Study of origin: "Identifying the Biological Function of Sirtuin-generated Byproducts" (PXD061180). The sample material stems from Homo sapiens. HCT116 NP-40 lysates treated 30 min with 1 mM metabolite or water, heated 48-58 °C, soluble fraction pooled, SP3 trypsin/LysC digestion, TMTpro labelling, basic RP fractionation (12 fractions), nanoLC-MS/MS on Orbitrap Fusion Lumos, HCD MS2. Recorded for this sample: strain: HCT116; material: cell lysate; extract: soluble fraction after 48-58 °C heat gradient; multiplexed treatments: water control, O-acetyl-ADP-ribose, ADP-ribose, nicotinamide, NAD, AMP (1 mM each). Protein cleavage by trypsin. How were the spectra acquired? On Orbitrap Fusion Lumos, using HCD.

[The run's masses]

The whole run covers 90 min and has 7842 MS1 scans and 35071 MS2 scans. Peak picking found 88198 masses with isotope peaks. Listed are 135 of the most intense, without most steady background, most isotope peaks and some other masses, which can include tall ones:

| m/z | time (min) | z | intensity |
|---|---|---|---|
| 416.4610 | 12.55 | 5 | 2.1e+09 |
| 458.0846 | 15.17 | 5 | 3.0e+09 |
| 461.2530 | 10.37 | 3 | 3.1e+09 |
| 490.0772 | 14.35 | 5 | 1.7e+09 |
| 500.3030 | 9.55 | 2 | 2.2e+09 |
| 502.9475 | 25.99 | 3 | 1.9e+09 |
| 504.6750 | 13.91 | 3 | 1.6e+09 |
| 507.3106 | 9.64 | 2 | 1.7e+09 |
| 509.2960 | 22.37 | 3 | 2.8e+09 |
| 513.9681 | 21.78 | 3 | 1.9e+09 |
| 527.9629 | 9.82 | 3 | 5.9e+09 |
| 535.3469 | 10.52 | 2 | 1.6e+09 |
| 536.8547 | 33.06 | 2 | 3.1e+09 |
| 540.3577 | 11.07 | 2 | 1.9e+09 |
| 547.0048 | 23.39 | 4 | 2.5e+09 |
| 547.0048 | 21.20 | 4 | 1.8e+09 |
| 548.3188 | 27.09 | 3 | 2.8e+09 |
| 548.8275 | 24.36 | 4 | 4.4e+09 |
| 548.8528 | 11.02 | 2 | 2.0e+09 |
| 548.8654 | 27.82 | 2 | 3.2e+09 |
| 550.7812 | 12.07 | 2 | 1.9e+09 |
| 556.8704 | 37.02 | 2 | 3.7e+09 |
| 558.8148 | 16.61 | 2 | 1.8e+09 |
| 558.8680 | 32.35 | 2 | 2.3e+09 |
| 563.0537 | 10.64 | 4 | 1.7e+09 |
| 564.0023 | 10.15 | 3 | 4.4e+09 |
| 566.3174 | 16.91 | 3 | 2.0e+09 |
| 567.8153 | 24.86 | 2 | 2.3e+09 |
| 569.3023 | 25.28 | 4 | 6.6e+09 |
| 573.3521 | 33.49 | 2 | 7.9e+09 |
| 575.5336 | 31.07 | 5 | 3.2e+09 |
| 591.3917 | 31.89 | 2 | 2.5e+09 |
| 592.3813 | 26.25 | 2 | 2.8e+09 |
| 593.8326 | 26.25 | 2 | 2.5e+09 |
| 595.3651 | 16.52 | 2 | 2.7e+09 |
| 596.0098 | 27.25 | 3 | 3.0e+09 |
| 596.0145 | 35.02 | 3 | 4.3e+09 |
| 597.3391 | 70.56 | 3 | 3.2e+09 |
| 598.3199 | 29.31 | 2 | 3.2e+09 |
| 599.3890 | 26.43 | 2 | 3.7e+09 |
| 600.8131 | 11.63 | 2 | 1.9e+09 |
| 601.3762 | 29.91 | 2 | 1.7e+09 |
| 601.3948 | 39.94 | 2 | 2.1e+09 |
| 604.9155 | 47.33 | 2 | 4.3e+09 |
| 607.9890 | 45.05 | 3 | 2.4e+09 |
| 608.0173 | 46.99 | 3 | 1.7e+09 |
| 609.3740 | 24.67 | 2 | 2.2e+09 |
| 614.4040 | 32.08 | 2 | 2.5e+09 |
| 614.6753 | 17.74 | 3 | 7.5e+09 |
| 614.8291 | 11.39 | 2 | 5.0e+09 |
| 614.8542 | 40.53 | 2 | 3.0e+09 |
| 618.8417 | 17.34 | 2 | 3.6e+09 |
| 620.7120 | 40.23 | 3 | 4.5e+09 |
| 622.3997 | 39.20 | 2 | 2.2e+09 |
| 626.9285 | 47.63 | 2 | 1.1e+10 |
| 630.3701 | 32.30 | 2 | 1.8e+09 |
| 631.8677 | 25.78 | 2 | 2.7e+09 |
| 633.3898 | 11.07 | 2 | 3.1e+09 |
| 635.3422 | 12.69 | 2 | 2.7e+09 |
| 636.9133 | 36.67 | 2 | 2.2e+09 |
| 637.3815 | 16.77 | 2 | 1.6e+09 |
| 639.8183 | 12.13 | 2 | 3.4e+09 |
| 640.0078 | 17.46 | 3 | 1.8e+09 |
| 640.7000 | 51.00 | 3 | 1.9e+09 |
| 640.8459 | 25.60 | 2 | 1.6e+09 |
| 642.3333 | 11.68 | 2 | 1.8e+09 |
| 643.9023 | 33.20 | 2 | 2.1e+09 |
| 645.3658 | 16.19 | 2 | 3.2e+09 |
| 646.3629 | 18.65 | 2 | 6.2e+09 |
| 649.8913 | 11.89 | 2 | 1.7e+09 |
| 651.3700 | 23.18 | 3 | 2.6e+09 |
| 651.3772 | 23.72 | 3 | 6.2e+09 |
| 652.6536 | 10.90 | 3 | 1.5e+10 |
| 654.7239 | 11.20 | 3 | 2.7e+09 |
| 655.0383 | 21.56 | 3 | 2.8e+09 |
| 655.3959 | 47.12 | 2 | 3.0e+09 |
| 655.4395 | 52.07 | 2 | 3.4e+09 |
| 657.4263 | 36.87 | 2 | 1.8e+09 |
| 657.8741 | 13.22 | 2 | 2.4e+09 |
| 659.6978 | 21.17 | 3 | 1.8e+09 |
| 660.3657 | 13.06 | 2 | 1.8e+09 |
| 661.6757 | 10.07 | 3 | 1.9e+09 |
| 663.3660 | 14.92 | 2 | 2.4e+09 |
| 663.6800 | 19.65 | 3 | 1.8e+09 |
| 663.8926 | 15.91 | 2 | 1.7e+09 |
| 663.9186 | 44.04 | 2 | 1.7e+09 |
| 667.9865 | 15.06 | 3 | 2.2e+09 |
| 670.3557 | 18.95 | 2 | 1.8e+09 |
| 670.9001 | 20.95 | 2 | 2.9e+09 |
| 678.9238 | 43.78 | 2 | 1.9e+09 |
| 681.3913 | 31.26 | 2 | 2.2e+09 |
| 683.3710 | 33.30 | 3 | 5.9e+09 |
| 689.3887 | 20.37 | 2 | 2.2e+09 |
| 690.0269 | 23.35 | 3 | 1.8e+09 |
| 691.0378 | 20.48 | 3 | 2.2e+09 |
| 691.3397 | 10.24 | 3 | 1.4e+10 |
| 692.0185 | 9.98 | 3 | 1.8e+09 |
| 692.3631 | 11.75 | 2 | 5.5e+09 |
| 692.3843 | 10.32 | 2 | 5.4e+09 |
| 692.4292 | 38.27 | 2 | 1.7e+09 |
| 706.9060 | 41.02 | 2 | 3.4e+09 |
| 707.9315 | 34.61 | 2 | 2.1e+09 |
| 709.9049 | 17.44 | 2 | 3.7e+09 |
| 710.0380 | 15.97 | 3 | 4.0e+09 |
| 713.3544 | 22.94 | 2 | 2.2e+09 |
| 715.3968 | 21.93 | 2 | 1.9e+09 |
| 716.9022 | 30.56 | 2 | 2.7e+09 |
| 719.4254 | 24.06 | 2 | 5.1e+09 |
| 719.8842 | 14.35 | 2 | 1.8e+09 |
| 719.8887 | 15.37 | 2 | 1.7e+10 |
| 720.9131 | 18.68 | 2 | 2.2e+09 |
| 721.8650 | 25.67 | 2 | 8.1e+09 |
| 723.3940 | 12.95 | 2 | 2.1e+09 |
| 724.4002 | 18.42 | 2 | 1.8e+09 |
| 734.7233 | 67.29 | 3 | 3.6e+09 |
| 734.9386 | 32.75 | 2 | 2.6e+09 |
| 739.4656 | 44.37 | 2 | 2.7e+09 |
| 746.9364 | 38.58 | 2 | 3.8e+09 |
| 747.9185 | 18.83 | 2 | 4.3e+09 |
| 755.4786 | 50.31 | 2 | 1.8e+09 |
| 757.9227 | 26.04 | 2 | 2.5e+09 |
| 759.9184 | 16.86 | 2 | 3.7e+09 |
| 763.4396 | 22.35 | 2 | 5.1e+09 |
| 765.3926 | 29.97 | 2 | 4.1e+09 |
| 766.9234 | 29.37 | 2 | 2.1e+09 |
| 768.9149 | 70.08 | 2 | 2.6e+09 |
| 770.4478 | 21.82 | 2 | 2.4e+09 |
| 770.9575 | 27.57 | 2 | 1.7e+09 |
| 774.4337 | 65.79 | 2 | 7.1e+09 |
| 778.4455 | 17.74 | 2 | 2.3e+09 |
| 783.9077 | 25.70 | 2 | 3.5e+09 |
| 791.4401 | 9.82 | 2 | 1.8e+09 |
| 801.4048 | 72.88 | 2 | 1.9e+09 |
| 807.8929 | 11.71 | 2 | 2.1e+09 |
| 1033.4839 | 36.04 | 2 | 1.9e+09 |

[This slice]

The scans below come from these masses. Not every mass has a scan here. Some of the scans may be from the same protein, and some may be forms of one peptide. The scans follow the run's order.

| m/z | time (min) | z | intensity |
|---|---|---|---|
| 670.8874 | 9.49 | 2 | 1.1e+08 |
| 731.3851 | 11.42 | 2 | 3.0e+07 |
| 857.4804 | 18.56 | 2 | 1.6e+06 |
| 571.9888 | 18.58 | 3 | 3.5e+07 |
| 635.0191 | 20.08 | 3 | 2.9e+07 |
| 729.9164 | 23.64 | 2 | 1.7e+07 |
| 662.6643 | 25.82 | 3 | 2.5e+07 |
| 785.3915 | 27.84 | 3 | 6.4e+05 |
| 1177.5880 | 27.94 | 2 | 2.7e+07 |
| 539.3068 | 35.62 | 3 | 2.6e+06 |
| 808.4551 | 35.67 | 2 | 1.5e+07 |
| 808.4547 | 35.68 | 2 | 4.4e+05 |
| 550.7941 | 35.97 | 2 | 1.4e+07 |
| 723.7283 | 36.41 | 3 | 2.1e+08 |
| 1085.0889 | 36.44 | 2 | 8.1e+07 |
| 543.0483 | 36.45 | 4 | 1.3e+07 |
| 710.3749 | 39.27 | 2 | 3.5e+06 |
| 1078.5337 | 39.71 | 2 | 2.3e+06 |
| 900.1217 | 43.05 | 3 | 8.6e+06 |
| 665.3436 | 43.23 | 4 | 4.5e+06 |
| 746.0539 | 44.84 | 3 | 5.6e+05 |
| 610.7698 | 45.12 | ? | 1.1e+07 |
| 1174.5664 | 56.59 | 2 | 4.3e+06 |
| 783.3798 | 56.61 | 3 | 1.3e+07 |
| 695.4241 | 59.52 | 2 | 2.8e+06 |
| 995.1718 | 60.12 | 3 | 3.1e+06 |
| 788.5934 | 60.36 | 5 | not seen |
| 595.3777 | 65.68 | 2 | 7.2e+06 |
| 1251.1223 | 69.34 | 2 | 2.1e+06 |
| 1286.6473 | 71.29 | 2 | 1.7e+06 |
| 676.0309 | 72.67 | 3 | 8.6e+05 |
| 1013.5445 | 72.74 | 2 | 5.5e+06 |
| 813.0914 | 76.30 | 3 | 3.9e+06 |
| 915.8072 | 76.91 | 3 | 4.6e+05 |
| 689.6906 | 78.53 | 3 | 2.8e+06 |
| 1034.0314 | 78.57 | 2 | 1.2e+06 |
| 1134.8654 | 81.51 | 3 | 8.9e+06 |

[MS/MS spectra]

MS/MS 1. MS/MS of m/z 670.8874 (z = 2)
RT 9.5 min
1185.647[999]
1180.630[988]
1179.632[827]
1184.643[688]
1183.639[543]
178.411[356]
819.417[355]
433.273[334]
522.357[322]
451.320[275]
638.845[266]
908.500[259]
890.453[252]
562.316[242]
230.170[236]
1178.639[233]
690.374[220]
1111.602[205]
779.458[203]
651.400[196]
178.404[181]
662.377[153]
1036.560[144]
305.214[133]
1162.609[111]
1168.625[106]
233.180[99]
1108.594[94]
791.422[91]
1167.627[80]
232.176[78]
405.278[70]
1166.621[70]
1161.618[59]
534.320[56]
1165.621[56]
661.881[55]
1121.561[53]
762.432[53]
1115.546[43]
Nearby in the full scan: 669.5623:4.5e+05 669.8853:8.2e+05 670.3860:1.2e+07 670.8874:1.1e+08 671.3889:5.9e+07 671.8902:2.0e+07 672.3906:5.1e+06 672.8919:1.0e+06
Candidate peptides: not identified

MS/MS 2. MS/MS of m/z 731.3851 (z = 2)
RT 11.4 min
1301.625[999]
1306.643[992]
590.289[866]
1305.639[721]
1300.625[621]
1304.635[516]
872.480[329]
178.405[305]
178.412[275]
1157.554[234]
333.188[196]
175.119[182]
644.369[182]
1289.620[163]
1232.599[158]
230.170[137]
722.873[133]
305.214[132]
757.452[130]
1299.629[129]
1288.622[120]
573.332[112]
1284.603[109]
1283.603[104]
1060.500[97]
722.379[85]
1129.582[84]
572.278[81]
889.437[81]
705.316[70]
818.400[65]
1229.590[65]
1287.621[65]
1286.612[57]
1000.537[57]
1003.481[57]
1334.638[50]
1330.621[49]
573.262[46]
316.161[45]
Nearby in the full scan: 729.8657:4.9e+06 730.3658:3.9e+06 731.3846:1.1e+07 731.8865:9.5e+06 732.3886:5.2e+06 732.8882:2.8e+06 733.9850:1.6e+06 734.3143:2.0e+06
Candidate peptides:
#1 [+304.2071]-PGNALDQESAR (confidence 99%)
Source protein: Exosome complex exonuclease RRP44 (DIS3, Q9Y2L1)
Peak assignments: [(175.119, "y1"), (305.214, "cleaved tag"), (316.161, "y3-NH3"), (333.188, "y3"), (572.278, "y5-H2O"), (573.262, "y5-NH3"), (573.332, "b3"), (590.289, "y5"), (644.369, "b4"), (705.316, "y6"), (722.379, "parent-H2O++"), (722.873, "parent-NH3++"), (757.452, "b5"), (818.400, "y7"), (872.480, "b6"), (889.437, "y8"), (1000.537, "b7"), (1003.481, "y9"), (1060.500, "y10"), (1129.582, "b8")]

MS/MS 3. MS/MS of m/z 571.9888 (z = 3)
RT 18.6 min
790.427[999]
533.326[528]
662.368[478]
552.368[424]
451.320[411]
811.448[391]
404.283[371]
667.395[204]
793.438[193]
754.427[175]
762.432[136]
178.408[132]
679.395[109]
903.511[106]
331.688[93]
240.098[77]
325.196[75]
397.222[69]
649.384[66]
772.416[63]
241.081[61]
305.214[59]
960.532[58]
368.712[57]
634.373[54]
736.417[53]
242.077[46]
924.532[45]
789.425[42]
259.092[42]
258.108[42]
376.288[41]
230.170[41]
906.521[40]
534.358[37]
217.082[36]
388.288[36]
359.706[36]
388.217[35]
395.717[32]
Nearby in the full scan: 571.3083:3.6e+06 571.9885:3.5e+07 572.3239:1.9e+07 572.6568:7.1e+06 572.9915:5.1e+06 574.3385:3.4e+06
Candidate peptides:
#1 [+304.2071]-VEEQLGSDTK[+304.2071] (confidence 99%)
Source protein: Isoform 4 of Inhibitor of nuclear factor kappa-B kinase-interacting protein (IKBIP, Q70UQ0-4)
Peak assignments: [(217.082, "int(DT)"), (240.098, "int(EQ-H2O)"), (241.081, "int(EE-H2O)"), (258.108, "int(EQ)"), (259.092, "int(EE)"), (305.214, "cleaved tag"), (325.196, "y3-H2O++"), (368.712, "y4-H2O++"), (376.288, "a1"), (397.222, "y5-H2O++"), (404.283, "b1"), (451.320, "y1"), (533.326, "b2"), (534.358, "y2-H2O"), (552.368, "y2"), (634.373, "a3"), (649.384, "y3-H2O"), (662.368, "b3"), (667.395, "y3"), (736.417, "y4-H2O"), (754.427, "y4"), (762.432, "a4"), (772.416, "b4-H2O"), (790.427, "b4"), (793.438, "y5-H2O"), (811.448, "y5"), (903.511, "b5"), (906.521, "y6-H2O"), (924.532, "y6"), (960.532, "b6")]

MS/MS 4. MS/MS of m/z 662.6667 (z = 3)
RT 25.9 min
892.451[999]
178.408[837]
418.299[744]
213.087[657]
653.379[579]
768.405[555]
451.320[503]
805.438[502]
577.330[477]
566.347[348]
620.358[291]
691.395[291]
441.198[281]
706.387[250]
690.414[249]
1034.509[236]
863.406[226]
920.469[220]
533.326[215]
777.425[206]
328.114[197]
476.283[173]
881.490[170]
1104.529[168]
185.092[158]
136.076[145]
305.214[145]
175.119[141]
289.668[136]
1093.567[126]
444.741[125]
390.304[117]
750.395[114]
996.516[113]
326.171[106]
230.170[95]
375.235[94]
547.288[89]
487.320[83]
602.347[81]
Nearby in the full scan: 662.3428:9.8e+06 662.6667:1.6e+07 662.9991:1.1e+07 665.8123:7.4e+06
Candidate peptides:
#1 [+304.2071]-IDSANM[+15.9949]NDDITTSLR (confidence 99%)
Source protein: Exosome complex exonuclease RRP44 (DIS3, Q9Y2L1)
Peak assignments: [(175.119, "y1"), (305.214, "cleaved tag"), (375.235, "y3"), (390.304, "a1"), (418.299, "b1"), (476.283, "y4"), (533.326, "b2"), (577.330, "y5"), (602.347, "b3-H2O"), (620.358, "b3"), (690.414, "y6"), (691.395, "b4"), (805.438, "b5"), (920.469, "y8"), (1034.509, "y9")]

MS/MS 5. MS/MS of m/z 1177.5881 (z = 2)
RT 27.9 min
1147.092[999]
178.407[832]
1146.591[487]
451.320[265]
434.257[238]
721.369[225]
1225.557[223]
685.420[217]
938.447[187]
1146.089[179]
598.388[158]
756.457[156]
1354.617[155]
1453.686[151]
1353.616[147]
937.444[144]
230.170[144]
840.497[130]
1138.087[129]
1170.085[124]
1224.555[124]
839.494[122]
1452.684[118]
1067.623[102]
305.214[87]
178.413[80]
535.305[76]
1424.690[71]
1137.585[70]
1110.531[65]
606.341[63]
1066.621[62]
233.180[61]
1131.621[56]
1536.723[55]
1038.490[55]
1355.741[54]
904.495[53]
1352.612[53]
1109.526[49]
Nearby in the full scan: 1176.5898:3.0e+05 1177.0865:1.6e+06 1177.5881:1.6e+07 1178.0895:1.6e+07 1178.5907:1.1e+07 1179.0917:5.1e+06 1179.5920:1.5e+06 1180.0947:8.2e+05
Candidate peptides:
#1 [+304.2071]-ETADTDTADQVM[+15.9949]ASFK[+304.2071] (confidence 99%)
Source protein: Alpha-actinin-1 (ACTN1, P12814)
Peak assignments: [(305.214, "cleaved tag"), (434.257, "b1"), (451.320, "y1"), (535.305, "b2"), (598.388, "y2"), (606.341, "b3"), (685.420, "y3"), (721.369, "b4"), (756.457, "y4"), (839.494, "y5-CH4SO"), (840.497, "y5-CH4SO isotope"), (937.444, "b6"), (1038.490, "b7"), (1066.621, "y7-CH4SO"), (1109.526, "b8"), (1110.531, "b8 isotope"), (1224.555, "b9"), (1352.612, "b10")]

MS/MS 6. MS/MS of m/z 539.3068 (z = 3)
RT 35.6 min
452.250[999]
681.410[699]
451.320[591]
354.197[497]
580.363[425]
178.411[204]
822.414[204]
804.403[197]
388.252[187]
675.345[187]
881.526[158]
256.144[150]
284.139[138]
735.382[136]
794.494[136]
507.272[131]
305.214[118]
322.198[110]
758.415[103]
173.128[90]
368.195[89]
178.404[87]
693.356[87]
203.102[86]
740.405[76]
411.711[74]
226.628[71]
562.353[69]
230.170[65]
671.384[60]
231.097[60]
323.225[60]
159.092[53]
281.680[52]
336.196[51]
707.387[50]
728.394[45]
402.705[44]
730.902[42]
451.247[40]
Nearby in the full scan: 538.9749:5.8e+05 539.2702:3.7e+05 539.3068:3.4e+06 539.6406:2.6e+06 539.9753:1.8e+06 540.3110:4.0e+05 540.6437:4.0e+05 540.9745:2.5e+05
Candidate peptides:
#1 [+304.2071]-M[+15.9949]PWSITEK[+304.2071] (confidence 99%)
Source protein: Exosome complex exonuclease RRP44 (DIS3, Q9Y2L1)
Peak assignments: [(159.092, "imm. W"), (203.102, "int(TE-CO)"), (231.097, "int(TE)"), (256.144, "int(PW-CO)"), (281.680, "y2-H2O++"), (284.139, "int(PW)"), (305.214, "cleaved tag"), (451.320, "y1"), (452.250, "b1"), (562.353, "y2-H2O"), (580.363, "y2"), (671.384, "b3-CH4SO"), (681.410, "y3"), (707.387, "a3"), (735.382, "b3"), (758.415, "b4-CH4SO"), (794.494, "y4"), (804.403, "b4-H2O"), (822.414, "b4"), (881.526, "y5")]

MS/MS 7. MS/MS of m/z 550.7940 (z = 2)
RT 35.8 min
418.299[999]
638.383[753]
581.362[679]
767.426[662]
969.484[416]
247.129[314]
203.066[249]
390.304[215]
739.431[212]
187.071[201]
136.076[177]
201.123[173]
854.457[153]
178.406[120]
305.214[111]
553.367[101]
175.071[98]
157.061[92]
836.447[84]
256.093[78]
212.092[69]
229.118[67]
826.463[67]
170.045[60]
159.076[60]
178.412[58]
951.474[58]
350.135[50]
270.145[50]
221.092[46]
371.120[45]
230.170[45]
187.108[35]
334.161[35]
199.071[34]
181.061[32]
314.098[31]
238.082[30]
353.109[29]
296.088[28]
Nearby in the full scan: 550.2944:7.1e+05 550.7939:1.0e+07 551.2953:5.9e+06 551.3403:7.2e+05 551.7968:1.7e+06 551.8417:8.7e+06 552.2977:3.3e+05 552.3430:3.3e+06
Candidate peptides:
#1 [+304.2071]-LYGESDL (confidence 99%)
Source protein: Alpha-actinin-1 (ACTN1, P12814) (or a close relative)
Peak assignments: [(136.076, "imm. Y"), (159.076, "int(GE-CO)"), (175.071, "int(SD-CO)"), (187.071, "int(GE)"), (203.066, "int(SD)"), (221.092, "int(YG)"), (229.118, "y2-H2O"), (247.129, "y2"), (305.214, "cleaved tag"), (334.161, "y3"), (350.135, "int(YGE)"), (390.304, "a1"), (418.299, "b1"), (553.367, "a2"), (581.362, "b2"), (638.383, "b3"), (739.431, "a4"), (767.426, "b4"), (826.463, "a5"), (836.447, "b5-H2O"), (854.457, "b5"), (951.474, "b6-H2O"), (969.484, "b6")]

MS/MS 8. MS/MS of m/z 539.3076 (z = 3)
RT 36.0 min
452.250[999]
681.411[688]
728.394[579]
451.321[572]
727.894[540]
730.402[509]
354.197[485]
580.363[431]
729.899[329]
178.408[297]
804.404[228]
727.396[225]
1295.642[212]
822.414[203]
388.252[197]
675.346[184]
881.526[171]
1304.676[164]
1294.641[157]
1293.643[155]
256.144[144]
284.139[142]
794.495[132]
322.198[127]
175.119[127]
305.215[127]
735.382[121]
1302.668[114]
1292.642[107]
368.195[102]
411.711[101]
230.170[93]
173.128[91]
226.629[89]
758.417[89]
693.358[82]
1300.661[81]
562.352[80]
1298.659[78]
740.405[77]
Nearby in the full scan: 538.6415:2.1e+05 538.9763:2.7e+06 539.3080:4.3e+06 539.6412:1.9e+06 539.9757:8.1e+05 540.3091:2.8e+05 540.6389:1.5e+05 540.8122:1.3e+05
The same precursor as scan 6 and at about the same time. The peaks in common include that scan's b1, b3, b4, y1, y2, y3, y4 and y5.
Candidate peptides:
#1 [+304.2071]-M[+15.9949]PWSITEK[+304.2071] (confidence 99%)
Source protein: Exosome complex exonuclease RRP44 (DIS3, Q9Y2L1)
Peak assignments: [(305.215, "cleaved tag"), (451.321, "y1"), (452.250, "b1"), (562.352, "y2-H2O"), (580.363, "y2"), (681.411, "y3"), (735.382, "b3"), (758.417, "b4-CH4SO"), (794.495, "y4"), (804.404, "b4-H2O"), (822.414, "b4"), (881.526, "y5")]

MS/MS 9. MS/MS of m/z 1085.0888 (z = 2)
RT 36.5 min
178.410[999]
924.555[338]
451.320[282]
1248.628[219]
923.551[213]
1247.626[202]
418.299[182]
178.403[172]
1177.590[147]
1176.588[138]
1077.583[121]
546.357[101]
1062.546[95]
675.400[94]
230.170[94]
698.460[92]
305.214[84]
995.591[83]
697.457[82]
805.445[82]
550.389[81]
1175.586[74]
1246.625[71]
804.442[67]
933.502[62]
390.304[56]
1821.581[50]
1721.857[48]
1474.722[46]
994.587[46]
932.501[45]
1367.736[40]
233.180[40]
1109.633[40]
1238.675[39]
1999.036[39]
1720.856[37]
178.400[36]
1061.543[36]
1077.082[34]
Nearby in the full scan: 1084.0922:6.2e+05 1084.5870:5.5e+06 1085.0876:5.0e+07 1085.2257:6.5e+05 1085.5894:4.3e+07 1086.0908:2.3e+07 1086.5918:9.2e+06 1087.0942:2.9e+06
Candidate peptides:
#1 [+304.2071]-LQEEQENAPEFVK[+304.2071] (confidence 99%)
Source protein: Protein FAM107B (FAM107B, Q9H098)
Peak assignments: [(305.214, "cleaved tag"), (390.304, "a1"), (418.299, "b1"), (451.320, "y1"), (546.357, "b2"), (550.389, "y2"), (675.400, "b3"), (697.457, "y3"), (804.442, "b4"), (923.551, "y5"), (932.501, "b5"), (994.587, "y6"), (1061.543, "b6"), (1175.586, "b7"), (1246.625, "b8")]

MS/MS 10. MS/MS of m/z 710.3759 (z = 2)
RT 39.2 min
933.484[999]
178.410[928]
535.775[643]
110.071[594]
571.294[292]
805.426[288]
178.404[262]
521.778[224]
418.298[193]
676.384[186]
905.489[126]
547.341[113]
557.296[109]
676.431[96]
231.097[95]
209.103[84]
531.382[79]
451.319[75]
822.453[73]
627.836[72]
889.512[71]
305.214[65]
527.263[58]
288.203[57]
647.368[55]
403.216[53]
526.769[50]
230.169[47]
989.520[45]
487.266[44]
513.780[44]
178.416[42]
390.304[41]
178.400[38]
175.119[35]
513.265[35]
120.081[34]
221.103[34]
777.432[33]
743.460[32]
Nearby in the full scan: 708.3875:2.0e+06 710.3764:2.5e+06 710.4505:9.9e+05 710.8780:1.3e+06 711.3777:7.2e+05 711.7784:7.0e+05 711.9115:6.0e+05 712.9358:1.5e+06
Candidate peptides:
#1 [+304.2071]-LEEEQHALF (confidence 99%)
Source protein: Isoform 4 of Inhibitor of nuclear factor kappa-B kinase-interacting protein (IKBIP, Q70UQ0-4)
Peak assignments: [(110.071, "imm. H"), (120.081, "imm. F"), (209.103, "int(HA)"), (305.214, "cleaved tag"), (390.304, "a1"), (418.298, "b1"), (487.266, "y4"), (526.769, "b6-H2O++"), (527.263, "b6-NH3++"), (535.775, "b6++"), (547.341, "b2"), (571.294, "b7++"), (627.836, "b8++"), (676.384, "b3"), (777.432, "a4"), (805.426, "b4"), (905.489, "a5"), (933.484, "b5")]

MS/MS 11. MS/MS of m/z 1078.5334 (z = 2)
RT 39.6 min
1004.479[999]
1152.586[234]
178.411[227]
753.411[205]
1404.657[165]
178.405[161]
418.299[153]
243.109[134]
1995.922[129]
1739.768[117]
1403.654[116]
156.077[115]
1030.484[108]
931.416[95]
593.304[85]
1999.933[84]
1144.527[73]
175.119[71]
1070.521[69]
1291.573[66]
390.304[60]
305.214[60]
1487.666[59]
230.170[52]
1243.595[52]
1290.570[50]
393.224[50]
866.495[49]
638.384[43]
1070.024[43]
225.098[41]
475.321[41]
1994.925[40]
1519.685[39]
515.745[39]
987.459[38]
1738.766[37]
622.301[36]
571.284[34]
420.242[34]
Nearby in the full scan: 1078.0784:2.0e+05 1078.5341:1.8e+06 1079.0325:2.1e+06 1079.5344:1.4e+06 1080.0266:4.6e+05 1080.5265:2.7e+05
Candidate peptides:
#1 [+304.2071]-LGYDIGNDPQGEAEFAR (confidence 99%)
Source protein: Alpha-actinin-1 (ACTN1, P12814)
Peak assignments: [(175.119, "y1"), (305.214, "cleaved tag"), (390.304, "a1"), (393.224, "y3"), (418.299, "b1"), (475.321, "b2"), (593.304, "y5"), (638.384, "b3"), (753.411, "b4"), (866.495, "b5"), (987.459, "y9-NH3"), (1004.479, "y9"), (1070.024, "parent-NH3++"), (1070.521, "parent-NH3++ isotope"), (1152.586, "b8"), (1290.570, "y12"), (1291.573, "y12 isotope"), (1403.654, "y13"), (1404.657, "y13 isotope"), (1738.766, "y16")]

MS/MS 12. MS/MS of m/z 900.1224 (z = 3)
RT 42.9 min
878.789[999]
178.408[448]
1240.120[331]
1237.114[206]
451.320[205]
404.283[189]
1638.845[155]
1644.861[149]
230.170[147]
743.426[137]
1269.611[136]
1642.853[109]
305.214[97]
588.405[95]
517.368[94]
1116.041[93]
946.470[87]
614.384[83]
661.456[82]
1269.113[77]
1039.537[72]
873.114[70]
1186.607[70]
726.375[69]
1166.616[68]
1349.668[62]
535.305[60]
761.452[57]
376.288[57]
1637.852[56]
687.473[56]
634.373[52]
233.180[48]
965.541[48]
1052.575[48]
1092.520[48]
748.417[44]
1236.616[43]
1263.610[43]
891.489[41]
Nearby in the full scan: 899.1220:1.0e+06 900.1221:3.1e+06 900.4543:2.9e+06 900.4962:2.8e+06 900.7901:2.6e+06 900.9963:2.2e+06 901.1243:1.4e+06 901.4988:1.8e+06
Candidate peptides:
#1 [+304.2071]-VLAVNQENEQLM[+15.9949]EDYEK[+304.2071] with a sodium ion in place of a proton (+21.982 Da); the site is not settled (confidence 40%)
Source protein: Alpha-actinin-1 (ACTN1, P12814), if the peptide is right
Peak assignments: [(305.214, "cleaved tag"), (376.288, "a1"), (404.283, "b1"), (451.320, "y1"), (517.368, "b2"), (588.405, "b3"), (687.473, "b4"), (743.426, "y3"), (878.789, "parent-CH4SO+++")]

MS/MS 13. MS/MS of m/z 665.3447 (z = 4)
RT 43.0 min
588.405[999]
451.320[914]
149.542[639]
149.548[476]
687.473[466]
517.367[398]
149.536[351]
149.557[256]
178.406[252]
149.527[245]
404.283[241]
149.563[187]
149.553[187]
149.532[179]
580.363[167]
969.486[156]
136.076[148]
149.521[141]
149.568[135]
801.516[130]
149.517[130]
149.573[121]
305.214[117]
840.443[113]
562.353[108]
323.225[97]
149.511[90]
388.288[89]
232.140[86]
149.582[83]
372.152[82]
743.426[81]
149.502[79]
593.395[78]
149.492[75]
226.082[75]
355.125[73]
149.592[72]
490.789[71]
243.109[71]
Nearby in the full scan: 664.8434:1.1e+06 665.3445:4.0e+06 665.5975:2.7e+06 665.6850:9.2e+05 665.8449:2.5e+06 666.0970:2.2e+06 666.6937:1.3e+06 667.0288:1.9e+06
Candidate peptides:
#1 [+304.2071]-VLAVNQENEQLM[+15.9949]ED[-18.0106]YEK[+304.2071] (confidence 80%)
Source protein: Alpha-actinin-1 (ACTN1, P12814), if the peptide is right
Peak assignments: [(136.076, "imm. Y"), (243.109, "int(NQ)"), (305.214, "cleaved tag"), (372.152, "int(NQE)"), (404.283, "b1"), (451.320, "y1"), (517.367, "b2"), (562.353, "y2-H2O"), (580.363, "y2"), (588.405, "b3"), (687.473, "b4"), (743.426, "y3"), (801.516, "b5"), (840.443, "y4"), (969.486, "y5")]

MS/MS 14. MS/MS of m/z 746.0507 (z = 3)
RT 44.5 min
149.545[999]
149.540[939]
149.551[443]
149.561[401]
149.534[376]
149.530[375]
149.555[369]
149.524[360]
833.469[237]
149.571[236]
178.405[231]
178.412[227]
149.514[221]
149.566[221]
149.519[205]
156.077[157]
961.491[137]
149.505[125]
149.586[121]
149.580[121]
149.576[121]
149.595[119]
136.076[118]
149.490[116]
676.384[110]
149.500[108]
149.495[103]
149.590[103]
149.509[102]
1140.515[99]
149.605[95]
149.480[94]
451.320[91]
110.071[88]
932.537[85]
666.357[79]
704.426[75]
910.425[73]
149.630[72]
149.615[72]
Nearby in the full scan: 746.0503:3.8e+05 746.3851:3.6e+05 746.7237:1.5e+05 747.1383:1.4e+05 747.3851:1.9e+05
Candidate peptides:
#1 [+304.2071]-ELENGNLEVGVHIADVSH (confidence 30%)
Source protein: Exosome complex exonuclease RRP44 (DIS3, Q9Y2L1), if the peptide is right
Peak assignments: [(110.071, "imm. H"), (156.077, "y1"), (676.384, "b3"), (961.491, "b6")]

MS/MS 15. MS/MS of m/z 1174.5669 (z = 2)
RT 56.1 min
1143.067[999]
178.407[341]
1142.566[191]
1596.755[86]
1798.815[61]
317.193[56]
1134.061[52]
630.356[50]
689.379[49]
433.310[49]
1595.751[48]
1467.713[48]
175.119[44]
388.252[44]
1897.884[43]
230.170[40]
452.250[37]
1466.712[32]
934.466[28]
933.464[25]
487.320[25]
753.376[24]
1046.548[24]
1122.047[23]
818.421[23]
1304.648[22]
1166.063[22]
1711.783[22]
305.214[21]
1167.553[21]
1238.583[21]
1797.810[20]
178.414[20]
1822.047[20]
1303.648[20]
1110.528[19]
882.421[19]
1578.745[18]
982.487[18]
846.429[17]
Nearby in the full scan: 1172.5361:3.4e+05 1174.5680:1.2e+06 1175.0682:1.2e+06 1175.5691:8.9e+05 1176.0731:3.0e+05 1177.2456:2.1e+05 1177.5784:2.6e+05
Candidate peptides:
#1 [+304.2071]-M[+15.9949]VSDEYEQLSSEALEAAR (confidence 99%)
Source protein: Large ribosomal subunit protein uL16 (RPL10, P27635) (or a close relative)
Peak assignments: [(175.119, "y1"), (305.214, "cleaved tag"), (317.193, "y3"), (452.250, "b1"), (487.320, "b2-CH4SO"), (630.356, "y6"), (689.379, "b4-CH4SO"), (753.376, "b4"), (818.421, "b5-CH4SO"), (846.429, "y8"), (882.421, "b5"), (933.464, "y9"), (934.466, "y9 isotope"), (1046.548, "y10"), (1110.528, "b7-CH4SO"), (1142.566, "parent-CH4SO++"), (1238.583, "b8-CH4SO"), (1303.648, "y12"), (1304.648, "y12 isotope"), (1466.712, "y13"), (1467.713, "y13 isotope"), (1595.751, "y14"), (1596.755, "y14 isotope"), (1797.810, "y16")]

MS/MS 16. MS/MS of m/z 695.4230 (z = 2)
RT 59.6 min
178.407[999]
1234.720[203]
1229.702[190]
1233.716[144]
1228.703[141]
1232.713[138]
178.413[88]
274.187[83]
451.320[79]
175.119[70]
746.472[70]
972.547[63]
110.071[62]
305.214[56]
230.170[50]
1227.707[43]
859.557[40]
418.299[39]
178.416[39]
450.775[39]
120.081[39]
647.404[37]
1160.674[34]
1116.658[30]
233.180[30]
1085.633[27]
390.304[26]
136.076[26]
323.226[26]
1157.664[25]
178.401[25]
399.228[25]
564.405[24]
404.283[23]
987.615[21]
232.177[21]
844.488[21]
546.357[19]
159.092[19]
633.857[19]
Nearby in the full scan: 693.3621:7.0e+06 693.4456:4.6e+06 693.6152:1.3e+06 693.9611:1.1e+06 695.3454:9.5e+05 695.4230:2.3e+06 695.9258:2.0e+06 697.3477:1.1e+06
Candidate peptides:
#1 [+304.2071]-LQTVLQEVR (confidence 99%)
Source protein: Exosome complex exonuclease RRP44 (DIS3, Q9Y2L1)
Peak assignments: [(175.119, "y1"), (274.187, "y2"), (305.214, "cleaved tag"), (390.304, "a1"), (418.299, "b1"), (546.357, "b2"), (647.404, "b3"), (746.472, "b4"), (844.488, "y7"), (859.557, "b5"), (972.547, "y8"), (987.615, "b6"), (1116.658, "b7")]

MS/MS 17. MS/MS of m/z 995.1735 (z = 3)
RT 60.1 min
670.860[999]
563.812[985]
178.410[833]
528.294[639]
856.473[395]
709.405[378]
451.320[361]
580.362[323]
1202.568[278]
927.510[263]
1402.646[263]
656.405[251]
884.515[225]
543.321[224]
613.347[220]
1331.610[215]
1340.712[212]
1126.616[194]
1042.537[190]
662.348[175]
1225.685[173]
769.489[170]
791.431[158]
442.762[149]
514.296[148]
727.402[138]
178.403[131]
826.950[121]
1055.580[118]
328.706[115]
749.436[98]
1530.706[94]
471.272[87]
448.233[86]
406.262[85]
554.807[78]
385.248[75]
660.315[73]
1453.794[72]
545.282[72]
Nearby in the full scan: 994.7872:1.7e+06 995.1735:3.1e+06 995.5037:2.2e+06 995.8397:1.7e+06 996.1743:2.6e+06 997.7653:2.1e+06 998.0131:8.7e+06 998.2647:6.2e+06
Candidate peptides:
#1 [+304.2071]-THILDGNAVDLQAEC[+57.0215]DAFEEK[+304.2071] (confidence 99%)
Source protein: Glucosamine-6-phosphate deaminase 1 (GNPDA1, P46926)
Peak assignments: [(328.706, "b3++"), (385.248, "b4++"), (406.262, "b1"), (442.762, "b5++"), (451.320, "y1"), (471.272, "b6++"), (528.294, "b7++"), (543.321, "b2"), (554.807, "b8-H2O++"), (563.812, "b8++"), (580.362, "y2"), (613.347, "b9++"), (656.405, "b3"), (662.348, "b10-NH3++"), (670.860, "b10++"), (709.405, "y3"), (727.402, "b11++"), (769.489, "b4"), (791.431, "b12++"), (826.950, "b13++"), (856.473, "y4"), (884.515, "b5"), (927.510, "y5"), (1042.537, "y6"), (1055.580, "b7"), (1126.616, "b8"), (1202.568, "y7"), (1225.685, "b9"), (1331.610, "y8"), (1340.712, "b10"), (1402.646, "y9"), (1453.794, "b11"), (1530.706, "y10")]

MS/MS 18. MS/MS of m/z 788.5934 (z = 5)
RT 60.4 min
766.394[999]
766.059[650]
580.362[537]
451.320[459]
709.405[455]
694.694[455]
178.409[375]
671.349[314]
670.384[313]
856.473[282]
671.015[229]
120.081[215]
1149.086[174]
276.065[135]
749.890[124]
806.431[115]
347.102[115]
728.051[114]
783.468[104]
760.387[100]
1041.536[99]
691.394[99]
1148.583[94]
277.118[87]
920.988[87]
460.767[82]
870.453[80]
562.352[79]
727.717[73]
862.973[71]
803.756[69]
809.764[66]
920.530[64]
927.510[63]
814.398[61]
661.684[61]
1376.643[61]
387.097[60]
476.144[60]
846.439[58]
Against scan 17, this peptide measures about 955.43 Da heavier. The peaks in common include scan 17's y1, y2, y3, y4 and y5. Shifted by that mass, divided by the ion's charge: that scan's b3++ to 806.431 (b11++ here), b4++ to 862.973 (b12++ here), b8++ to 1041.536 (b16++ here), b10++ to 1148.583 (b18++ here).
Candidate peptides:
#1 [+304.2071]-HIDIHPENTHILDGNAVDLQAEC[+57.0215]DAFEEK[+304.2071] (confidence 99%)
Source protein: Glucosamine-6-phosphate deaminase 1 (GNPDA1, P46926)
Peak assignments: [(120.081, "imm. F"), (276.065, "int(C[+57.0215]D)"), (277.118, "int(FE)"), (347.102, "int(C[+57.0215]DA)"), (451.320, "y1"), (460.767, "b5++"), (476.144, "int(AEC[+57.0215]D)"), (562.352, "y2-H2O"), (580.362, "y2"), (670.384, "b3"), (671.015, "b15+++"), (671.349, "b15+++ isotope"), (691.394, "y3-H2O"), (694.694, "b16+++"), (709.405, "y3"), (727.717, "b17+++"), (728.051, "b17+++ isotope"), (749.890, "b10++"), (766.059, "b18+++"), (766.394, "b18+++ isotope"), (783.468, "b4"), (803.756, "b19+++"), (806.431, "b11++"), (846.439, "b20+++"), (856.473, "y4"), (862.973, "b12++"), (920.530, "b5"), (927.510, "y5"), (1041.536, "b16++"), (1148.583, "b18++"), (1149.086, "b18++ isotope")]

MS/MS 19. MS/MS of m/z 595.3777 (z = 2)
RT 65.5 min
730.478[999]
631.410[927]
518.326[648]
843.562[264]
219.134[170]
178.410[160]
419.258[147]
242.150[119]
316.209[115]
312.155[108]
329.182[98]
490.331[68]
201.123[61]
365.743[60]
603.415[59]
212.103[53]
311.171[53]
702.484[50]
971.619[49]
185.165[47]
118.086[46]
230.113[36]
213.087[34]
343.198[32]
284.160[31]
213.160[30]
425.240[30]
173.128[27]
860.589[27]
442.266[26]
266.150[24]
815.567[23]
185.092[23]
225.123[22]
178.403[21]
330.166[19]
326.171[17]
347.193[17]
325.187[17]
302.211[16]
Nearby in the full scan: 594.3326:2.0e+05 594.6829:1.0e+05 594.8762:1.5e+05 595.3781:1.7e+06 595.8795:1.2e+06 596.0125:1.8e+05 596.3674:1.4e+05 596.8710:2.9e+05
Candidate peptides:
#1 [+304.2071]-NVIVLQTV (confidence 99%)
Source protein: Exosome complex exonuclease RRP44 (DIS3, Q9Y2L1)
Peak assignments: [(118.086, "y1"), (185.165, "int(VI-CO)"), (201.123, "y2-H2O"), (212.103, "int(QT-H2O)"), (213.160, "int(VI)"), (219.134, "y2"), (230.113, "int(QT)"), (242.150, "int(LQ)"), (325.187, "int(LQT-H2O)"), (329.182, "y3-H2O"), (330.166, "y3-NH3"), (343.198, "int(LQT)"), (347.193, "y3"), (419.258, "b1"), (442.266, "y4-H2O"), (490.331, "a2"), (518.326, "b2"), (603.415, "a3"), (631.410, "b3"), (702.484, "a4"), (730.478, "b4"), (815.567, "a5"), (843.562, "b5"), (971.619, "b6")]

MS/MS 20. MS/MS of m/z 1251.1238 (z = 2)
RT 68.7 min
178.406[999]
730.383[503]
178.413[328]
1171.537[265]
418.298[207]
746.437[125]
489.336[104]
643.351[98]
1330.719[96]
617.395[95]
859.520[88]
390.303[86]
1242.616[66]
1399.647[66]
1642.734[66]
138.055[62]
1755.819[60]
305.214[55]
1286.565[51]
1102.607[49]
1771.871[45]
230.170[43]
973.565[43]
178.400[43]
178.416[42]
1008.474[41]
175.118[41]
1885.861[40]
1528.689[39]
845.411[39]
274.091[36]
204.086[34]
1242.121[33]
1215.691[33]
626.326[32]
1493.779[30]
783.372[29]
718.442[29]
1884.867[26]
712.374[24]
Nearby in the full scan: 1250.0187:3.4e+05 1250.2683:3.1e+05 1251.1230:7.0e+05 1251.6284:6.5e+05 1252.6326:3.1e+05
Candidate peptides:
#1 [+304.2071]-IAQELNELDYYDSPSVNAR (confidence 99%)
Source protein: Alpha-actinin-1 (ACTN1, P12814)
Peak assignments: [(175.118, "y1"), (305.214, "cleaved tag"), (390.303, "a1"), (418.298, "b1"), (489.336, "b2"), (617.395, "b3"), (626.326, "y6-NH3"), (643.351, "y6"), (712.374, "y7-H2O"), (718.442, "a4"), (730.383, "y7"), (746.437, "b4"), (845.411, "y8"), (859.520, "b5"), (973.565, "b6"), (1008.474, "y9"), (1102.607, "b7"), (1171.537, "y10"), (1215.691, "b8"), (1242.121, "parent-H2O++"), (1242.616, "parent-NH3++"), (1286.565, "y11"), (1330.719, "b9"), (1399.647, "y12"), (1493.779, "b10"), (1528.689, "y13"), (1642.734, "y14"), (1755.819, "y15"), (1771.871, "b12"), (1884.867, "y16"), (1885.861, "y16 isotope")]

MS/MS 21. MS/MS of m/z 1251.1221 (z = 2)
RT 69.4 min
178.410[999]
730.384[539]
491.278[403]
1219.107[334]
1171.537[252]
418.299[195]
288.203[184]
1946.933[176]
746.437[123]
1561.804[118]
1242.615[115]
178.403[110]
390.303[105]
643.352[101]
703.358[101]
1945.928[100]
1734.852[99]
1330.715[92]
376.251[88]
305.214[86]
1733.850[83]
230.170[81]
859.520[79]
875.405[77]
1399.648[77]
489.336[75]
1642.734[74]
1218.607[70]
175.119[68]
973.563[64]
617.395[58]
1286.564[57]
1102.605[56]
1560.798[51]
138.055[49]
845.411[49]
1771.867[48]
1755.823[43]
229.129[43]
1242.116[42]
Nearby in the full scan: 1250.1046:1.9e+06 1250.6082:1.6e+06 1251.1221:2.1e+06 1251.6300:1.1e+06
The same precursor as scan 20. Shared peaks include scan 20's y6, y7, y8, y10, y11, y12, y14 and y15.
Candidate peptides:
#1 [+304.2071]-IAQELNELDYYDSPSVNAR (confidence 99%)
Source protein: Alpha-actinin-1 (ACTN1, P12814)
Peak assignments: [(175.119, "y1"), (229.129, "y2-NH3"), (305.214, "cleaved tag"), (390.303, "a1"), (418.299, "b1"), (489.336, "b2"), (617.395, "b3"), (643.352, "y6"), (730.384, "y7"), (746.437, "b4"), (845.411, "y8"), (859.520, "b5"), (973.563, "b6"), (1102.605, "b7"), (1171.537, "y10"), (1242.116, "parent-H2O++"), (1242.615, "parent-NH3++"), (1286.564, "y11"), (1330.715, "b9"), (1399.648, "y12"), (1642.734, "y14"), (1755.823, "y15"), (1771.867, "b12")]

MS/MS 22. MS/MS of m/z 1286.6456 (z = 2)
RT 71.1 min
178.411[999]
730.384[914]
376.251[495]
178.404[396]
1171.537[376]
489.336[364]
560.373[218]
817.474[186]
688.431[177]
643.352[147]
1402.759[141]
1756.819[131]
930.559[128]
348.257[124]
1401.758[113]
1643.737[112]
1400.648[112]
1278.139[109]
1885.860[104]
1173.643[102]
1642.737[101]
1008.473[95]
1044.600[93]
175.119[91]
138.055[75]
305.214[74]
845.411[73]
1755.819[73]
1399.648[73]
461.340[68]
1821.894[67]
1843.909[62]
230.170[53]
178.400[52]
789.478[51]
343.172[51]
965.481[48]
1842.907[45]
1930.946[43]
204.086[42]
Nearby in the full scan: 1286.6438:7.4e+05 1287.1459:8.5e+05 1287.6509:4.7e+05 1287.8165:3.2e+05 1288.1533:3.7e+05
Against scan 20, this peptide measures about 71.04 Da heavier. Recurring here: scan 20's y6, y7, y8, y9, y10, y12, y14 and y15. Moved by the same mass: that scan's b1 to 489.336 (b2 here), b2 to 560.373 (b3 here), b3 to 688.431 (b4 here), b4 to 817.474 (b5 here), b5 to 930.559 (b6 here).
Candidate peptides:
#1 [+304.2071]-AIAQELNELDYYDSPSVNAR (confidence 99%)
Source protein: Alpha-actinin-1 (ACTN1, P12814)
Peak assignments: [(175.119, "y1"), (305.214, "cleaved tag"), (343.172, "y3-NH3"), (348.257, "a1"), (376.251, "b1"), (461.340, "a2"), (489.336, "b2"), (560.373, "b3"), (643.352, "y6"), (688.431, "b4"), (730.384, "y7"), (789.478, "a5"), (817.474, "b5"), (845.411, "y8"), (930.559, "b6"), (1008.473, "y9"), (1044.600, "b7"), (1171.537, "y10"), (1173.643, "b8"), (1278.139, "parent-NH3++"), (1399.648, "y12"), (1400.648, "y12 isotope"), (1401.758, "b10"), (1402.759, "b10 isotope"), (1642.737, "y14"), (1643.737, "y14 isotope"), (1755.819, "y15"), (1756.819, "y15 isotope"), (1842.907, "b13"), (1843.909, "b13 isotope")]

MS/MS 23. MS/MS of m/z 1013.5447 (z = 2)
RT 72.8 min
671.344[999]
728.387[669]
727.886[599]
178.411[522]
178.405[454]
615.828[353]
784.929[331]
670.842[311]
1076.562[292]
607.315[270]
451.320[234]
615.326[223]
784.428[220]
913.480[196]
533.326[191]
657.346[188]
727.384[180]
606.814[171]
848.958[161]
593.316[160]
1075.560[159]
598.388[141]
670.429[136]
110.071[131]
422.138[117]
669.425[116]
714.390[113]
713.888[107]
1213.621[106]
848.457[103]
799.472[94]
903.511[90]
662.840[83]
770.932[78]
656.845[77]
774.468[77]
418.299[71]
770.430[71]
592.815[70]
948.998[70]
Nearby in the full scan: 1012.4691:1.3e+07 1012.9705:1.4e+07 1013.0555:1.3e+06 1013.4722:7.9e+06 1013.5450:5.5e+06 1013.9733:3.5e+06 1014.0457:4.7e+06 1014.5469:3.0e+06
Candidate peptides:
#1 [+304.2071]-IDQLEGDHQLIQEAL (confidence 99%)
Source protein: Alpha-actinin-1 (ACTN1, P12814)
Peak assignments: [(110.071, "imm. H"), (418.299, "b1"), (533.326, "b2"), (606.814, "b8++"), (670.842, "b9++"), (727.384, "b10++"), (774.468, "b4"), (903.511, "b5"), (1075.560, "b7")]

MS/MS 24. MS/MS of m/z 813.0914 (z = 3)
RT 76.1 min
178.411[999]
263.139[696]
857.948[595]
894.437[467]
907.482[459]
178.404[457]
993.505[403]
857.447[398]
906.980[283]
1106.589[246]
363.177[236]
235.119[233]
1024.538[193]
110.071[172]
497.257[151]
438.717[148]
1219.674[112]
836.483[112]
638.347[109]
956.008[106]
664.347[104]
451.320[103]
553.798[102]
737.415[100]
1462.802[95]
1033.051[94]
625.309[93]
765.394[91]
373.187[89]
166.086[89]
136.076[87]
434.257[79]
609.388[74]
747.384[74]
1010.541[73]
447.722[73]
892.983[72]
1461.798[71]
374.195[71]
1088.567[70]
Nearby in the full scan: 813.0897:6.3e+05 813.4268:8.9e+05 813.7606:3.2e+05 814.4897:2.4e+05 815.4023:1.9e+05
Candidate peptides:
#1 [+304.2071]-ETETEVLLLEHDVPHQPF (confidence 99%)
Source protein: Exosome complex exonuclease RRP44 (DIS3, Q9Y2L1)
Peak assignments: [(110.071, "imm. H"), (166.086, "y1"), (235.119, "int(PH)"), (263.139, "y2"), (363.177, "int(PHQ)"), (373.187, "y3-H2O"), (434.257, "b1"), (625.309, "y5"), (664.347, "b3"), (747.384, "b4-H2O"), (765.394, "b4"), (857.447, "b12++"), (857.948, "b12++ isotope"), (894.437, "b5"), (906.980, "b13++"), (907.482, "b13++ isotope"), (993.505, "b6"), (1106.589, "b7"), (1219.674, "b8"), (1461.798, "b10"), (1462.802, "b10 isotope")]

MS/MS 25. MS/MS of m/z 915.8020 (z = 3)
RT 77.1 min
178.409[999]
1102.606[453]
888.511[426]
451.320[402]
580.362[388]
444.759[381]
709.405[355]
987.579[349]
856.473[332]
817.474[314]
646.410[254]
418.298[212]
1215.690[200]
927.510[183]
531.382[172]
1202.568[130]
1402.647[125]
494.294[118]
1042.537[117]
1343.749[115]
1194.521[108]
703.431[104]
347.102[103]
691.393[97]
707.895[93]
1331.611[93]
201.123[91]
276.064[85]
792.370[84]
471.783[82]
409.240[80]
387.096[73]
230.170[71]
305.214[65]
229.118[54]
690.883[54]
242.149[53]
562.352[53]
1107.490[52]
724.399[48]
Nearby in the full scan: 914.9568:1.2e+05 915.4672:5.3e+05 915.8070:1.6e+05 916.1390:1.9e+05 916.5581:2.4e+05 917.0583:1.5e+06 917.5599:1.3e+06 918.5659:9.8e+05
Against scan 17, this peptide measures about 238.11 Da lighter. Shared peaks include that scan's y2, y3, y4, y5, y6, y7, y8 and y9. Shifted by that mass: that scan's b3 to 418.298 (b1 here), b4 to 531.382 (b2 here), b5 to 646.410 (b3 here), b7 to 817.474 (b5 here), b8 to 888.511 (b6 here).
Candidate peptides:
#1 [+304.2071]-ILDGNAVDLQAEC[+57.0215]DAFEEK[+304.2071] (confidence 99%)
Source protein: Glucosamine-6-phosphate deaminase 1 (GNPDA1, P46926)
Peak assignments: [(201.123, "int(LD-CO)"), (229.118, "int(LD)"), (242.149, "int(LQ)"), (276.064, "int(C[+57.0215]D)"), (305.214, "cleaved tag"), (347.102, "int(C[+57.0215]DA)"), (418.298, "b1"), (451.320, "y1"), (531.382, "b2"), (562.352, "y2-H2O"), (580.362, "y2"), (646.410, "b3"), (691.393, "y3-H2O"), (703.431, "b4"), (709.405, "y3"), (817.474, "b5"), (856.473, "y4"), (888.511, "b6"), (927.510, "y5"), (987.579, "b7"), (1042.537, "y6"), (1102.606, "b8"), (1202.568, "y7"), (1215.690, "b9"), (1331.611, "y8"), (1343.749, "b10"), (1402.647, "y9")]

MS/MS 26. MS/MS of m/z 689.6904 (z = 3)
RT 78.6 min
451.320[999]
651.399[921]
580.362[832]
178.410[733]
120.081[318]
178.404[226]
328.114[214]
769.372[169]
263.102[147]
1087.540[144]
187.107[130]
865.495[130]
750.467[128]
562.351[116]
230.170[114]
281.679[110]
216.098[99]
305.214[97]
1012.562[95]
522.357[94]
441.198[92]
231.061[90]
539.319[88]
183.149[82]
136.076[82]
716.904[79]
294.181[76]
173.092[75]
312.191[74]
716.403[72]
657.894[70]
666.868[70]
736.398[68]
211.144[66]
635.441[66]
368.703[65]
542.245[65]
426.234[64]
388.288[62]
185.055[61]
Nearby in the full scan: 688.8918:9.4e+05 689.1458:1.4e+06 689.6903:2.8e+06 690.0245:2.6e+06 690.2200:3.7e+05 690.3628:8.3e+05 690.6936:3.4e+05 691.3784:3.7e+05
Candidate peptides:
#1 DDPLTNLNTAFDVAEK[+304.2071] (confidence 99%)
Source protein: Alpha-actinin-1 (ACTN1, P12814)
Peak assignments: [(120.081, "imm. F"), (173.092, "int(TA)"), (183.149, "int(PL-CO)"), (211.144, "int(PL)"), (216.098, "int(TN)"), (231.061, "b2"), (263.102, "int(FD)"), (281.679, "y2-H2O++"), (294.181, "int(PLT-H2O)"), (305.214, "cleaved tag"), (312.191, "int(PLT)"), (328.114, "b3"), (426.234, "int(PLTN)"), (441.198, "b4"), (451.320, "y1"), (539.319, "int(PLTNL)"), (542.245, "b5"), (562.351, "y2-H2O"), (580.362, "y2"), (651.399, "y3"), (750.467, "y4"), (769.372, "b7"), (865.495, "y5"), (1012.562, "y6")]

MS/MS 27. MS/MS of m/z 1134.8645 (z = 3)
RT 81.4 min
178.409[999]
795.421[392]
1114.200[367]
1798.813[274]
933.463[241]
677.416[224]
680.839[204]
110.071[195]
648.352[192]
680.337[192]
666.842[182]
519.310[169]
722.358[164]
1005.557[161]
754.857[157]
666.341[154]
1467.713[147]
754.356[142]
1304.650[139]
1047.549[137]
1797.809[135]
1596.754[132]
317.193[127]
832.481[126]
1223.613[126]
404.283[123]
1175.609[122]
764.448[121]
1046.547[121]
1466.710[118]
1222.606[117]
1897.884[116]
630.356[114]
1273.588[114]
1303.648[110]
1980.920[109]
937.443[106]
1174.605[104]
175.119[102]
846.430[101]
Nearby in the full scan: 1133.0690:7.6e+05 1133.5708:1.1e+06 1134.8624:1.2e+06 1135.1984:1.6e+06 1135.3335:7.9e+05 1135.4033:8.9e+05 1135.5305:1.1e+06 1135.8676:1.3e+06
Compared with scan 15, this peptide measures about 1054.45 Da heavier. Recurring here: that scan's y3, y6, y8, y9, y10, y12, y13 and y16.
Candidate peptides:
#1 [+304.2071]-VDEFPLC[+57.0215]GHM[+15.9949]VSDEYEQLSSEALEAAR (confidence 99%)
Source protein: Large ribosomal subunit protein uL16 (RPL10, P27635)
Peak assignments: [(110.071, "imm. H"), (175.119, "y1"), (317.193, "y3"), (404.283, "b1"), (519.310, "b2"), (630.356, "y6"), (648.352, "b3"), (680.337, "b9++"), (680.839, "b9++ isotope"), (795.421, "b4"), (846.430, "y8"), (933.463, "y9"), (1005.557, "b6"), (1046.547, "y10"), (1047.549, "y10 isotope"), (1174.605, "y11"), (1175.609, "y11 isotope"), (1222.606, "b8"), (1223.613, "b8 isotope"), (1303.648, "y12"), (1304.650, "y12 isotope"), (1466.710, "y13"), (1467.713, "y13 isotope"), (1797.809, "y16"), (1798.813, "y16 isotope")]

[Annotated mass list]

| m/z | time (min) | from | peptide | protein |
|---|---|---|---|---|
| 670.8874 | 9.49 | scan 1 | unknown | - |
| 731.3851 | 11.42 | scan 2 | [+304.2071]-PGNALDQESAR | DIS3 |
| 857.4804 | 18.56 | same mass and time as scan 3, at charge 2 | [+304.2071]-VEEQLGSDTK[+304.2071] | IKBIP |
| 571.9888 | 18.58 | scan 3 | [+304.2071]-VEEQLGSDTK[+304.2071] | IKBIP |
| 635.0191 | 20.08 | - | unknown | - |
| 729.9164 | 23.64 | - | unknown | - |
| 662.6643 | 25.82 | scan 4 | [+304.2071]-IDSANM[+15.9949]NDDITTSLR | DIS3 |
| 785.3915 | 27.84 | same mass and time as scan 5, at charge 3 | [+304.2071]-ETADTDTADQVM[+15.9949]ASFK[+304.2071] | ACTN1 |
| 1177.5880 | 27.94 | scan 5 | [+304.2071]-ETADTDTADQVM[+15.9949]ASFK[+304.2071] | ACTN1 |
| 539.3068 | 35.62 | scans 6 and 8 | [+304.2071]-M[+15.9949]PWSITEK[+304.2071] | DIS3 |
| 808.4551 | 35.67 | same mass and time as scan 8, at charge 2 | [+304.2071]-M[+15.9949]PWSITEK[+304.2071] | DIS3 |
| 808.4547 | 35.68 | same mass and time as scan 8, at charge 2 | [+304.2071]-M[+15.9949]PWSITEK[+304.2071] | DIS3 |
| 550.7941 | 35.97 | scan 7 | [+304.2071]-LYGESDL | ACTN1 (or a close relative) |
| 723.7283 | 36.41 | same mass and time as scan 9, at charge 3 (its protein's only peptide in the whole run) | [+304.2071]-LQEEQENAPEFVK[+304.2071] | FAM107B (rests on one peptide) |
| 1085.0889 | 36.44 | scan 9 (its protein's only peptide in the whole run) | [+304.2071]-LQEEQENAPEFVK[+304.2071] | FAM107B (rests on one peptide) |
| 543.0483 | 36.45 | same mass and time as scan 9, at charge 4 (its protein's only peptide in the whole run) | [+304.2071]-LQEEQENAPEFVK[+304.2071] | FAM107B (rests on one peptide) |
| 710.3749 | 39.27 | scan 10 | [+304.2071]-LEEEQHALF | IKBIP |
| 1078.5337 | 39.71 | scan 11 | [+304.2071]-LGYDIGNDPQGEAEFAR | ACTN1 |
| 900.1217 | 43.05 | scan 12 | [+304.2071]-VLAVNQENEQLM[+15.9949]EDYEK[+304.2071] with a sodium ion in place of a proton (+21.982 Da); the site is not settled (only a guess) | ACTN1, if the peptide is right |
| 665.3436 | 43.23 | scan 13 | [+304.2071]-VLAVNQENEQLM[+15.9949]ED[-18.0106]YEK[+304.2071] (uncertain) | ACTN1, if the peptide is right |
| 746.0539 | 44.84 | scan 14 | [+304.2071]-ELENGNLEVGVHIADVSH (only a guess) | DIS3, if the peptide is right |
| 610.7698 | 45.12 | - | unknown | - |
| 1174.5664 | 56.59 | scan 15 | [+304.2071]-M[+15.9949]VSDEYEQLSSEALEAAR | RPL10 (or a close relative) |
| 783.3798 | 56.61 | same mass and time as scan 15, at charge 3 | [+304.2071]-M[+15.9949]VSDEYEQLSSEALEAAR | RPL10 (or a close relative) |
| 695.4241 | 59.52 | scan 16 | [+304.2071]-LQTVLQEVR | DIS3 |
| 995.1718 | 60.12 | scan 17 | [+304.2071]-THILDGNAVDLQAEC[+57.0215]DAFEEK[+304.2071] | GNPDA1 |
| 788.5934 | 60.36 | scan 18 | [+304.2071]-HIDIHPENTHILDGNAVDLQAEC[+57.0215]DAFEEK[+304.2071] | GNPDA1 |
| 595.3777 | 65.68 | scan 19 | [+304.2071]-NVIVLQTV | DIS3 |
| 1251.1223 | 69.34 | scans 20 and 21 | [+304.2071]-IAQELNELDYYDSPSVNAR | ACTN1 |
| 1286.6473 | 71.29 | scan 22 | [+304.2071]-AIAQELNELDYYDSPSVNAR | ACTN1 |
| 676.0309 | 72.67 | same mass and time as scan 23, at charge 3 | [+304.2071]-IDQLEGDHQLIQEAL | ACTN1 |
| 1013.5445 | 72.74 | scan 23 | [+304.2071]-IDQLEGDHQLIQEAL | ACTN1 |
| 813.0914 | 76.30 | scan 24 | [+304.2071]-ETETEVLLLEHDVPHQPF | DIS3 |
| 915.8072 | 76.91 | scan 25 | [+304.2071]-ILDGNAVDLQAEC[+57.0215]DAFEEK[+304.2071] | GNPDA1 |
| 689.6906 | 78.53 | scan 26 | DDPLTNLNTAFDVAEK[+304.2071] | ACTN1 |
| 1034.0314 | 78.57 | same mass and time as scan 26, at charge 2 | DDPLTNLNTAFDVAEK[+304.2071] | ACTN1 |
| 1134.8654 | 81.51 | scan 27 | [+304.2071]-VDEFPLC[+57.0215]GHM[+15.9949]VSDEYEQLSSEALEAAR | RPL10 |

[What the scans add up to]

- Scans 2, 4, 6, 8, 16, 19 and 24: 6 peptides of Exosome complex exonuclease RRP44 (DIS3, Q9Y2L1). These scans cover residues 87-99, 427-444, 455-462, 515-525 and 597-611 of its 958 residues. Scan 14 may belong here too.
- Scans 3 and 10: 2 peptides of Isoform 4 of Inhibitor of nuclear factor kappa-B kinase-interacting protein (IKBIP, Q70UQ0-4). These scans cover residues 227-236 and 241-249 of its 377 residues.
- Scans 5, 7, 11, 20, 21, 22, 23 and 26: 7 peptides of Alpha-actinin-1 (ACTN1, P12814). These scans cover residues 199-214, 456-475, 685-699, 778-794, 819-834 and 886-892 of its 892 residues. 1 of the peptides could also come from a close relative. Scans 12 and 13 may belong here too.
- Scans 15 and 27: 2 peptides of Large ribosomal subunit protein uL16 (RPL10, P27635). These scans cover residues 43-69 of its 214 residues. 1 of the peptides could also come from a close relative.
- Scans 17, 18 and 25: 3 peptides of Glucosamine-6-phosphate deaminase 1 (GNPDA1, P46926). These scans cover residues 96-124 of its 289 residues.